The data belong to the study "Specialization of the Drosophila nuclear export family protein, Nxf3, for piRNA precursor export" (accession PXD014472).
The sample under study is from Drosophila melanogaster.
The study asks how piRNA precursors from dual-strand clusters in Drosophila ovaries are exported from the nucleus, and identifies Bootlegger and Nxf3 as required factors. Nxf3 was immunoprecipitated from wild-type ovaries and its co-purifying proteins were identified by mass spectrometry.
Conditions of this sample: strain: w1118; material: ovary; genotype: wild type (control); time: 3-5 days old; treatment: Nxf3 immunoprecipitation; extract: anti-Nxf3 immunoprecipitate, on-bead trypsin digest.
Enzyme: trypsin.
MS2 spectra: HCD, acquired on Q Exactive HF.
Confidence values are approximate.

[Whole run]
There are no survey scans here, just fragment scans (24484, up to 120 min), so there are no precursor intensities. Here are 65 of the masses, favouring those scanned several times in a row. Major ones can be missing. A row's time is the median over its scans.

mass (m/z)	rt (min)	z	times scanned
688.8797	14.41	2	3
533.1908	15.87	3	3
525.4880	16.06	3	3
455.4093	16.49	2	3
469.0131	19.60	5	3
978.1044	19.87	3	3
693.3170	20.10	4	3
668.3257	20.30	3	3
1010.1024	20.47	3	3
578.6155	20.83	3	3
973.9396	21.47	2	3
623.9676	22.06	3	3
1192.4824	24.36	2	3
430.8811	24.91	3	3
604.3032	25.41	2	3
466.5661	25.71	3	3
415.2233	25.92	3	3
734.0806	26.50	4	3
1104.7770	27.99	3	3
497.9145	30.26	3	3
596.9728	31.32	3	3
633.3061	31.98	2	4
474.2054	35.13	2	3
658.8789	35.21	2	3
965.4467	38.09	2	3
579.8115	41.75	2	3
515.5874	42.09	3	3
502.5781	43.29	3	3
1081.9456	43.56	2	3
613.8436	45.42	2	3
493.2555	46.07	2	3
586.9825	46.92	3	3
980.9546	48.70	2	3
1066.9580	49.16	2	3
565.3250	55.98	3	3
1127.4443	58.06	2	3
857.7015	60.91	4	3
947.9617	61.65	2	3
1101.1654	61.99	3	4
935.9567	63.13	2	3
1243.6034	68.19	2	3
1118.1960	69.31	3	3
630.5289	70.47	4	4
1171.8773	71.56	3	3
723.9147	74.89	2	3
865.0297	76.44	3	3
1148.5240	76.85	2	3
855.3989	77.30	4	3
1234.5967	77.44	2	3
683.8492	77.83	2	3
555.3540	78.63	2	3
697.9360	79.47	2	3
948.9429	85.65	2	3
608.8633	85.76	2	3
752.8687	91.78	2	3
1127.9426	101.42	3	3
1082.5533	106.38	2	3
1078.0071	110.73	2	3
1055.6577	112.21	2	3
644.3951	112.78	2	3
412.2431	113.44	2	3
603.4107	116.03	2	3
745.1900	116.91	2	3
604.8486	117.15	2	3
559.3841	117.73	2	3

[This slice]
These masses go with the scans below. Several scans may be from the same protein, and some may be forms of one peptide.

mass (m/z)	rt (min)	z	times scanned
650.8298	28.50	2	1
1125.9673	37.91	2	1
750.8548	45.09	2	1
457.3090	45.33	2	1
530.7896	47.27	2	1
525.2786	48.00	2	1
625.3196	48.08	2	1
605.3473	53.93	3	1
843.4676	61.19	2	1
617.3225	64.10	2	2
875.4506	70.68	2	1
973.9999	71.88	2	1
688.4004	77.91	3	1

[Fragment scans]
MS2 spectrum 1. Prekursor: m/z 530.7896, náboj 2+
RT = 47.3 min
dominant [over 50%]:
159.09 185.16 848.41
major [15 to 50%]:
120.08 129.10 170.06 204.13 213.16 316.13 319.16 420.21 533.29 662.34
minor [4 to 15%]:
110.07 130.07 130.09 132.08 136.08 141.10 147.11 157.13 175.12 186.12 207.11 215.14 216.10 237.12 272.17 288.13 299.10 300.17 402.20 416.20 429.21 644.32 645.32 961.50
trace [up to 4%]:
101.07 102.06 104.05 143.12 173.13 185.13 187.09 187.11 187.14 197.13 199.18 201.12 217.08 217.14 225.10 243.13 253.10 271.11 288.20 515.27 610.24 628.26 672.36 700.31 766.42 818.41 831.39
Assigned peaks:
147.11,y1
204.13,y2
319.16,y3
420.21,y4
533.29,y5
662.34,y6
848.41,y7
961.50,y8
213.16,b2
129.10,y1-H2O
130.09,y1-NH3
186.12,y2-H2O
187.11,y2-NH3
402.20,y4-H2O
644.32,y6-H2O
831.39,y7-NH3
416.20,y7-NH3++
185.16,a2
187.14,int(IT-CO)
197.13,int(IT-H2O)
215.14,int(IT)
217.08,int(TD)
243.13,int(EI)
272.17,int(LW-CO)
288.13,int(WE-CO)
300.17,int(LW)
316.13,int(WE)
429.21,int(LWE)
102.06,imm(E)
159.09,imm(W)
Possible identities: {"VLWEITDGK": "99%"}
From: GH14561p (Vps24, Q9VN02)

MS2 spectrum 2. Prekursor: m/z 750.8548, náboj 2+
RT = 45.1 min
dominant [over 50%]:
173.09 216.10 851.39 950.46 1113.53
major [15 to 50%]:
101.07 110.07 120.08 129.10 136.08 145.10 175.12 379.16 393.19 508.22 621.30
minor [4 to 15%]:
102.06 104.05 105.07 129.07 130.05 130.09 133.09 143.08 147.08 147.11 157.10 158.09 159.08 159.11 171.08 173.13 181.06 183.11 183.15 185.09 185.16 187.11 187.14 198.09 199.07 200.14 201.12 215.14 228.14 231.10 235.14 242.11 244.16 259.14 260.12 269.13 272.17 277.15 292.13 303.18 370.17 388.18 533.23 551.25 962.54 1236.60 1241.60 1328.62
Assigned peaks:
175.12,y1
393.19,y3
508.22,y4
621.30,y5
851.39,y7
950.46,y8
1113.53,y9
1328.62,y11
173.09,b2
260.12,b3
388.18,b4
551.25,b5
158.09,y1-NH3
242.11,b3-H2O
370.17,b4-H2O
533.23,b5-H2O
145.10,a2
159.08,int(AS)
173.13,int(VT-CO)
183.11,int(VT-H2O)
198.09,int(SQ-H2O)
201.12,int(VT)
216.10,int(SQ)
231.10,int(TE)
292.13,int(QY)
379.16,int(SQY)
101.07,imm(Q)
102.06,imm(E)
104.05,imm(M)
136.08,imm(Y)
Possible identities: {"TASQYVTEIDSMR": "99%"}
From: SD06908p (Q8T3T8)

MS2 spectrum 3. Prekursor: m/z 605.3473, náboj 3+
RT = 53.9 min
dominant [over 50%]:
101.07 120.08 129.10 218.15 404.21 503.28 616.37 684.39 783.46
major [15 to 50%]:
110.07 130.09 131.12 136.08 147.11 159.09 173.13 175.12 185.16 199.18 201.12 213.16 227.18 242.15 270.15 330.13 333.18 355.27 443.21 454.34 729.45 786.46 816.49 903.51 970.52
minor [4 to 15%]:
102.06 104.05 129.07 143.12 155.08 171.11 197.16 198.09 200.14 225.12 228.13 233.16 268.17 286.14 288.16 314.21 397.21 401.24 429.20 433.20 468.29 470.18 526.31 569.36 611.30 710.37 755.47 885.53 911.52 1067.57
Assigned peaks:
147.11,y1
218.15,y2
333.18,y3
404.21,y4
503.28,y5
616.37,y6
729.45,y7
816.49,y8
903.51,y9
355.27,b3
454.34,b4
569.36,b5
684.39,b6
783.46,b7
911.52,b8
129.10,y1-H2O
130.09,y1-NH3
200.14,y2-H2O
201.12,y2-NH3
1067.57,b10-H2O
755.47,a7
143.12,int(VA-CO)
171.11,int(VA)
185.16,int(LV-CO)
199.18,int(LL-CO)
213.16,int(LV)
227.18,int(LL)
228.13,int(VQ)
270.15,int(SSL-H2O)
286.14,int(VAD)
288.16,int(SSL)
314.21,int(SLL)
330.13,int(VDD)
429.20,int(VDDV)
443.21,int(LVDD)
101.07,imm(Q)
Possible identities: {"KLLVDDVQSSLLVADAK": "99%"}
From: Nucleolar protein 58 (nop5, Q9VM69)

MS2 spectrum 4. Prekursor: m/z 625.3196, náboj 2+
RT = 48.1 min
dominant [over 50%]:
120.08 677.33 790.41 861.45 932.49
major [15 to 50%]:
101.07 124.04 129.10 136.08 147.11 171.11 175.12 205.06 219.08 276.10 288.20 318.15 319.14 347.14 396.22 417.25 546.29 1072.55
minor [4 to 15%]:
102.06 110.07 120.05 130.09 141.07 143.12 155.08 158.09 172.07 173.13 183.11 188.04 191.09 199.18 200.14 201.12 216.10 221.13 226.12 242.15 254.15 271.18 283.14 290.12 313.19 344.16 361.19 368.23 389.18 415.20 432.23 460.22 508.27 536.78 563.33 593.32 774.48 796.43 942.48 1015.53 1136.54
Assigned peaks:
175.12,y1
288.20,y2
417.25,y3
546.29,y4
677.33,y5
790.41,y6
861.45,y7
932.49,y8
1136.54,y10
171.11,b2
318.15,b3
389.18,b4
460.22,b5
158.09,y1-NH3
271.18,y2-NH3
1015.53,y9-CH4SO
1072.55,y10-CH4SO
254.15,b3-CH4SO
396.22,b5-CH4SO
143.12,a2
361.19,a4
432.23,a5
593.32,parent-CH4SO++
191.09,int(M[Oxidation]A-CO)
205.06,int(GM[Oxidation])
219.08,int(M[Oxidation]A)
276.10,int(GM[Oxidation]A)
290.12,int(M[Oxidation]AA)
347.14,int(GM[Oxidation]AA)
102.06,imm(E)
Possible identities: {"IGM[Oxidation]AALMEELR": "99%"}
From: Vitelline membrane protein Vm32E (Vm32E, Q9VKI3)

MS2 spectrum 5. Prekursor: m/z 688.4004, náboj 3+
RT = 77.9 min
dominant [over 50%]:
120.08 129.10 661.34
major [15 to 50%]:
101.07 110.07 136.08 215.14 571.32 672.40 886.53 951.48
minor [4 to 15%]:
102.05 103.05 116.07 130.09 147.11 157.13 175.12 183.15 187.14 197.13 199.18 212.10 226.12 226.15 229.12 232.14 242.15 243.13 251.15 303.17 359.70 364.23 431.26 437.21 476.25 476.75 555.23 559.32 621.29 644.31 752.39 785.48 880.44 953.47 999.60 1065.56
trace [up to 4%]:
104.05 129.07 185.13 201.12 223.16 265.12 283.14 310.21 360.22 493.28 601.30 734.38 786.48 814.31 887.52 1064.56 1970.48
Assigned peaks:
147.11,y1
360.22,y3
431.26,y4
559.32,y5
672.40,y6
785.48,y7
886.53,y8
999.60,y9
229.12,b2
437.21,b4
752.39,b7
880.44,b8
951.48,b9
476.25,b9++
1064.56,b10
129.10,y1-H2O
130.09,y1-NH3
621.29,b6-H2O
734.38,b7-H2O
201.12,a2
101.07,imm(Q)
102.05,imm(E)
110.07,imm(H)
1065.56,b10 iso1
Possible identities: {"VEHATTIQAIITILQANVK": "99%"}
From: SD06908p (Q8T3T8)

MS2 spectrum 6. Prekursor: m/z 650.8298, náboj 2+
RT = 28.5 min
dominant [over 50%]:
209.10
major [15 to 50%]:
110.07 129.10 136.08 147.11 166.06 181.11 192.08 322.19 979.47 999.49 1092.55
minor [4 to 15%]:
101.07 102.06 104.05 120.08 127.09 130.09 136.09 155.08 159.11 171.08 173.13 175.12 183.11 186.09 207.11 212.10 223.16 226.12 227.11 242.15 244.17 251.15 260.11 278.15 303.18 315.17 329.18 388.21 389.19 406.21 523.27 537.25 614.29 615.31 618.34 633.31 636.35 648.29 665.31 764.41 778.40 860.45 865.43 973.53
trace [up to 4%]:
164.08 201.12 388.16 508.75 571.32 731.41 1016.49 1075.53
Assigned peaks:
147.11,y1
278.15,y2
406.21,y3
537.25,y4
665.31,y5
778.40,y6
865.43,y7
979.47,y8
1092.55,y9
615.31,y10++
209.10,b2
322.19,b3
523.27,b5
636.35,b6
764.41,b7
129.10,y1-H2O
130.09,y1-NH3
389.19,y3-NH3
648.29,y5-NH3
1075.53,y9-NH3
618.34,b6-H2O
181.11,a2
173.13,int(SI-CO)
183.11,int(SI-H2O)
201.12,int(SI)
223.16,int(HL-CO)
242.15,int(IQ)
251.15,int(HL)
260.11,int(QM)
315.17,int(LNS)
329.18,int(SIQ)
101.07,imm(Q)
104.05,imm(M)
110.07,imm(H)
Possible identities: {"AHLNSIQMQMK": "99%"}
From: GH14561p (Vps24, Q9VN02)

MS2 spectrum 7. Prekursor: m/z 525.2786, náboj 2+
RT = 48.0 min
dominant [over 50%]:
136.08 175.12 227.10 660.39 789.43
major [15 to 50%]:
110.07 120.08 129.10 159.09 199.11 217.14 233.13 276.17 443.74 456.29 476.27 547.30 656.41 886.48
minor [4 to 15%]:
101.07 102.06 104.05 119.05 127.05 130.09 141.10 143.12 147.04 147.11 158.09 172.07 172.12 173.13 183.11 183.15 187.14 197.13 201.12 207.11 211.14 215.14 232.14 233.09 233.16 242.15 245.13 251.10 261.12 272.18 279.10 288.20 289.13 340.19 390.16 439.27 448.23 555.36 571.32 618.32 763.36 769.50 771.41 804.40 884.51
Assigned peaks:
175.12,y1
476.27,y4
547.30,y5
660.39,y6
789.43,y7
886.48,y8
443.74,y8++
261.12,b2
390.16,b3
158.09,y1-NH3
289.13,y2-NH3
233.13,a2
199.11,int(PE-CO)
217.14,int(IM-CO)
227.10,int(PE)
242.15,int(LAG)
245.13,int(IM)
340.19,int(PEL)
102.06,imm(E)
104.05,imm(M)
136.08,imm(Y)
Possible identities: {"YPELAGIMR": "99%"}
From: GH14561p (Vps24, Q9VN02)

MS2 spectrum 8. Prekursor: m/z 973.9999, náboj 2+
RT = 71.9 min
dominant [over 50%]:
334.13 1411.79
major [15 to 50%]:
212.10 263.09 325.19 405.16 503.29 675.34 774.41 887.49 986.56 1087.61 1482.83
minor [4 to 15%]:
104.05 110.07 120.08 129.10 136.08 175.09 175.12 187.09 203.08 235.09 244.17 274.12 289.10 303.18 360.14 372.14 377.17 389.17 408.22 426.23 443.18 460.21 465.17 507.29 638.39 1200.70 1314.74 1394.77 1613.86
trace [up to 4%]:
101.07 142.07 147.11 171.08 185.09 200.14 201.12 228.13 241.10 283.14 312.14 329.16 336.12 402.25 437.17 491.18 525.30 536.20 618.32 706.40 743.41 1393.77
Assigned peaks:
175.12,y1
303.18,y3
402.25,y4
503.29,y5
618.32,y6
675.34,y7
774.41,y8
887.49,y9
986.56,y10
1087.61,y11
1200.70,y12
1314.74,y13
1411.79,y14
706.40,y14++
1482.83,y15
1613.86,y16
263.09,b2
334.13,b3
465.17,b4
536.20,b5
1393.77,y14-H2O
1394.77,y14-NH3
235.09,a2
437.17,a4
175.09,int(MA-CO)
200.14,int(NL-CO)
201.12,int(TV)
203.08,int(MA)
212.10,int(PN)
228.13,int(NL)
274.12,int(AMA)
283.14,int(APN)
325.19,int(PNL)
405.16,int(MAMA)
426.23,int(PNLT)
525.30,int(PNLTV)
638.39,int(PNLTVL)
104.05,imm(M)
Possible identities: {"MMAMAPNLTVLVGDTVGAR": "99%"}
From: Nucleolar protein 58 (nop5, Q9VM69)

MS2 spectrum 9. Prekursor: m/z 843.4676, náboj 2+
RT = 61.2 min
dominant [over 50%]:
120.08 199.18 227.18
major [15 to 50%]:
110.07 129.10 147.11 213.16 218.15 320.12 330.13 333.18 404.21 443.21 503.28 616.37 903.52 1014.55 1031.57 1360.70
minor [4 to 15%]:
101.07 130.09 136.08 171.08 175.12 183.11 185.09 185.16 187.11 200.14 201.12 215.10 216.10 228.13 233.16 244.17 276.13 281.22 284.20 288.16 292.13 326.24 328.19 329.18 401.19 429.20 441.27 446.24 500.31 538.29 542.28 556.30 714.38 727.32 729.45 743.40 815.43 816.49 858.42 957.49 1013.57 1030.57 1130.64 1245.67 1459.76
Against scan 3, the neutral mass is about 128.10 Da lighter. Shared peaks include that scan's y2, y3, y4, y5, y6, y7, y8 and y9. Moved by the same mass: that scan's b3 to 227.18 (b2 here), b4 to 326.24 (b3 here), b5 to 441.27 (b4 here), b6 to 556.30 (b5 here).
Assigned peaks:
147.11,y1
218.15,y2
333.18,y3
404.21,y4
503.28,y5
616.37,y6
729.45,y7
816.49,y8
903.52,y9
1031.57,y10
1130.64,y11
1245.67,y12
1360.70,y13
1459.76,y14
227.18,b2
326.24,b3
441.27,b4
556.30,b5
957.49,b9
129.10,y1-H2O
130.09,y1-NH3
200.14,y2-H2O
201.12,y2-NH3
1013.57,y10-H2O
1014.55,y10-NH3
538.29,b5-H2O
199.18,a2
185.16,int(LV-CO)
187.11,int(VD-CO)
213.16,int(LV)
215.10,int(VD)
216.10,int(QS)
228.13,int(VQ)
284.20,int(LVA)
288.16,int(SSL)
328.19,int(LVD)
330.13,int(VDD)
429.20,int(VDDV)
443.21,int(LVDD)
101.07,imm(Q)
Possible identities: {"LLVDDVQSSLLVADAK": "99%"}
From: Nucleolar protein 58 (nop5, Q9VM69)

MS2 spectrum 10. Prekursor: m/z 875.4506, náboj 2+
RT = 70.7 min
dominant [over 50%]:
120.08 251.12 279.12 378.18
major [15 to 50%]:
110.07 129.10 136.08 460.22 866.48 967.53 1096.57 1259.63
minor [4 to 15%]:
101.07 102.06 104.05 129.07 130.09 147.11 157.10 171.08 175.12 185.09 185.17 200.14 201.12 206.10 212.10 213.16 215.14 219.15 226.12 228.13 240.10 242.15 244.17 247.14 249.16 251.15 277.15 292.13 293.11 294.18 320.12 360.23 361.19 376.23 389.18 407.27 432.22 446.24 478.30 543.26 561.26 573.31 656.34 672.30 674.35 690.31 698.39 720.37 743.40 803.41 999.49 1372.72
Assigned peaks:
147.11,y1
294.18,y2
407.27,y3
478.30,y4
698.39,y6
866.48,y8
967.53,y9
1096.57,y10
1259.63,y11
1372.72,y12
279.12,b2
378.18,b3
129.10,y1-H2O
130.09,y1-NH3
277.15,y2-NH3
251.12,a2
101.07,int(AG-CO)
129.07,int(AG)
185.17,int(VL-CO)
213.16,int(VL)
219.15,int(FV-CO)
226.12,int(PAG)
247.14,int(FV)
292.13,int(AGY)
293.11,int(YE)
360.23,int(FVL)
389.18,int(PAGY)
460.22,int(PAGYA)
573.31,int(PAGYAI)
102.06,imm(E)
104.05,imm(M)
120.08,imm(F)
136.08,imm(Y)
Possible identities: {"MFVLYETPAGYAIFK": "99%"}
From: Nucleolar protein 58 (nop5, Q9VM69)

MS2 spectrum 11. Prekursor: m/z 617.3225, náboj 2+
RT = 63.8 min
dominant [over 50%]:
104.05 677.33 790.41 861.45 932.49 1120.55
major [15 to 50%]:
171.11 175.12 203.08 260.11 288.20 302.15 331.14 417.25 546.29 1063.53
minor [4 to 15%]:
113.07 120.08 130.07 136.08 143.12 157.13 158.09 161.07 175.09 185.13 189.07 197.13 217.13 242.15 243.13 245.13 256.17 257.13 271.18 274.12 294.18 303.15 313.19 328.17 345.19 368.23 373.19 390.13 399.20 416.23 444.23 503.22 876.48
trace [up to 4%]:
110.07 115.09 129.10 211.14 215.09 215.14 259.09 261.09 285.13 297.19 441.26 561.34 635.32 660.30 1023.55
Against scan 4, the neutral mass is about 15.99 Da lighter. The peaks in common include that scan's y1, y2, y3, y4, y5, y6, y7 and y8. Shifted by that mass: that scan's b3 to 302.15, b4 to 373.19, b5 to 444.23, y10 to 1120.55.
Assigned peaks:
175.12,y1
288.20,y2
417.25,y3
546.29,y4
677.33,y5
790.41,y6
861.45,y7
932.49,y8
1063.53,y9
1120.55,y10
171.11,b2
302.15,b3
373.19,b4
444.23,b5
158.09,y1-NH3
271.18,y2-NH3
660.30,y5-NH3
143.12,a2
345.19,a4
416.23,a5
157.13,int(AL-CO)
161.07,int(GM-CO)
175.09,int(MA-CO)
185.13,int(AL)
189.07,int(GM)
203.08,int(MA)
215.14,int(EL-CO)
243.13,int(EL)
245.13,int(LM)
256.17,int(AAL)
259.09,int(EE)
260.11,int(GMA)
274.12,int(MAA)
331.14,int(GMAA)
390.13,int(MEE)
503.22,int(LMEE)
104.05,imm(M)
Possible identities: {"IGMAALMEELR": "99%"}
From: Vitelline membrane protein Vm32E (Vm32E, Q9VKI3)

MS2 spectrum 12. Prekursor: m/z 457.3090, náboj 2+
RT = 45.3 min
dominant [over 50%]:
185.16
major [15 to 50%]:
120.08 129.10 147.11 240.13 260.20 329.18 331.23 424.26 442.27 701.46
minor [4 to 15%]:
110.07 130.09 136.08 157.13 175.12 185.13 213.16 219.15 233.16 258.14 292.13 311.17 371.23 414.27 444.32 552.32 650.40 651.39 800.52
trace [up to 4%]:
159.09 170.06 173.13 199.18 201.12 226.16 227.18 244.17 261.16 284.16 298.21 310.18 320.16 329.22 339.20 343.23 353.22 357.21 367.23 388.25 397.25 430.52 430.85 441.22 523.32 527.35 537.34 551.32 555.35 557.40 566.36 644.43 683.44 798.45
Assigned peaks:
147.11,y1
260.20,y2
331.23,y3
444.32,y4
557.40,y5
644.43,y6
701.46,y7
800.52,y8
213.16,b2
357.21,b4
129.10,y1-H2O
130.09,y1-NH3
683.44,y7-H2O
339.20,b4-H2O
185.16,a2
329.22,a4
157.13,int(IA-CO)
173.13,int(SI-CO)
185.13,int(IA)
199.18,int(II-CO)
201.12,int(SI)
227.18,int(II)
240.13,int(GSI-H2O)
258.14,int(GSI)
298.21,int(IIA)
371.23,int(GSII)
Possible identities: {"LVGSIIAIK": "99%"}
From: MIP28909p (CG40451-RA, E8NH43)

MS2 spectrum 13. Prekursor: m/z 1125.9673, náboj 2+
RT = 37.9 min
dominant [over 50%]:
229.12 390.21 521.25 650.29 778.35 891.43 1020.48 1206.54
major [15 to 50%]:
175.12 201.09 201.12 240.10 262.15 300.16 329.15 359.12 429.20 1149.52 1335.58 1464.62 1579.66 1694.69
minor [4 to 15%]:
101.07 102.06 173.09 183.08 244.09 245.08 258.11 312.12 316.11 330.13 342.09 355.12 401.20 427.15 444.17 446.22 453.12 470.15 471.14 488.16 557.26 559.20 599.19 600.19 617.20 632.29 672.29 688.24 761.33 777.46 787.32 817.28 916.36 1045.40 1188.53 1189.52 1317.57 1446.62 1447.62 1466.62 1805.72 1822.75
Assigned peaks:
175.12,y1
262.15,y2
390.21,y3
521.25,y4
650.29,y5
778.35,y6
891.43,y7
1020.48,y8
1149.52,y9
1206.54,y10
1335.58,y11
1464.62,y12
1579.66,y13
1694.69,y14
1822.75,y15
229.12,b2
300.16,b3
429.20,b4
557.26,b5
672.29,b6
916.36,b8
1045.40,b9
632.29,y5-H2O
761.33,y6-NH3
1188.53,y10-H2O
1189.52,y10-NH3
1317.57,y11-H2O
1446.62,y12-H2O
1805.72,y15-NH3
201.12,a2
401.20,a4
173.09,int(EA-CO)
183.08,int(EA-H2O)
201.09,int(EA)
240.10,int(EQ-H2O)
244.09,int(QD)
245.08,int(DE)
258.11,int(EQ)
316.11,int(EEG)
329.15,int(AEQ)
359.12,int(QDD)
444.17,int(AEQD)
488.16,int(EQDD)
101.07,imm(Q)
102.06,imm(E)
1447.62,y12-H2O iso1
Possible identities: {"VEAEQDDEEGEELQEMQSR": "99%"}
From: GH14561p (Vps24, Q9VN02)

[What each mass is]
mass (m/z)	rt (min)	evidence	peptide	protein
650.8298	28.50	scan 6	AHLNSIQMQMK	Vps24
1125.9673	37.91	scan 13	VEAEQDDEEGEELQEMQSR	Vps24
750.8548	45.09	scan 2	TASQYVTEIDSMR	SD06908p (Q8T3T8)
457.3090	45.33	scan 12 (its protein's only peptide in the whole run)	LVGSIIAIK	MIP28909p (E8NH43) (rests on one peptide)
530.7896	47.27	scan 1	VLWEITDGK	Vps24
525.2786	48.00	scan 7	YPELAGIMR	Vps24
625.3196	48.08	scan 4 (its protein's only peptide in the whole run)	IGM[Oxidation]AALMEELR	Vm32E (rests on one peptide)
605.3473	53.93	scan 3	KLLVDDVQSSLLVADAK	nop5
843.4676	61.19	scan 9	LLVDDVQSSLLVADAK	nop5
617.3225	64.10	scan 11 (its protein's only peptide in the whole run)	IGMAALMEELR	Vm32E (rests on one peptide)
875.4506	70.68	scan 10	MFVLYETPAGYAIFK	nop5
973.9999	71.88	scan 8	MMAMAPNLTVLVGDTVGAR	nop5
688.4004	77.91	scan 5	VEHATTIQAIITILQANVK	SD06908p (Q8T3T8)

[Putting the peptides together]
- Scans 1, 6, 7 and 13: 4 peptides of GH14561p (Vps24, Q9VN02). These scans cover residues 82-92, 120-128, 168-176 and 199-217 of its 223 residues.
- Scans 2 and 5: 2 peptides of SD06908p (Q8T3T8). These scans cover residues 208-226 and 246-258 of its 417 residues.
- Scans 3, 8, 9 and 10: 4 peptides of Nucleolar protein 58 (nop5, Q9VM69). These scans cover residues 1-15, 78-94 and 280-298 of its 511 residues.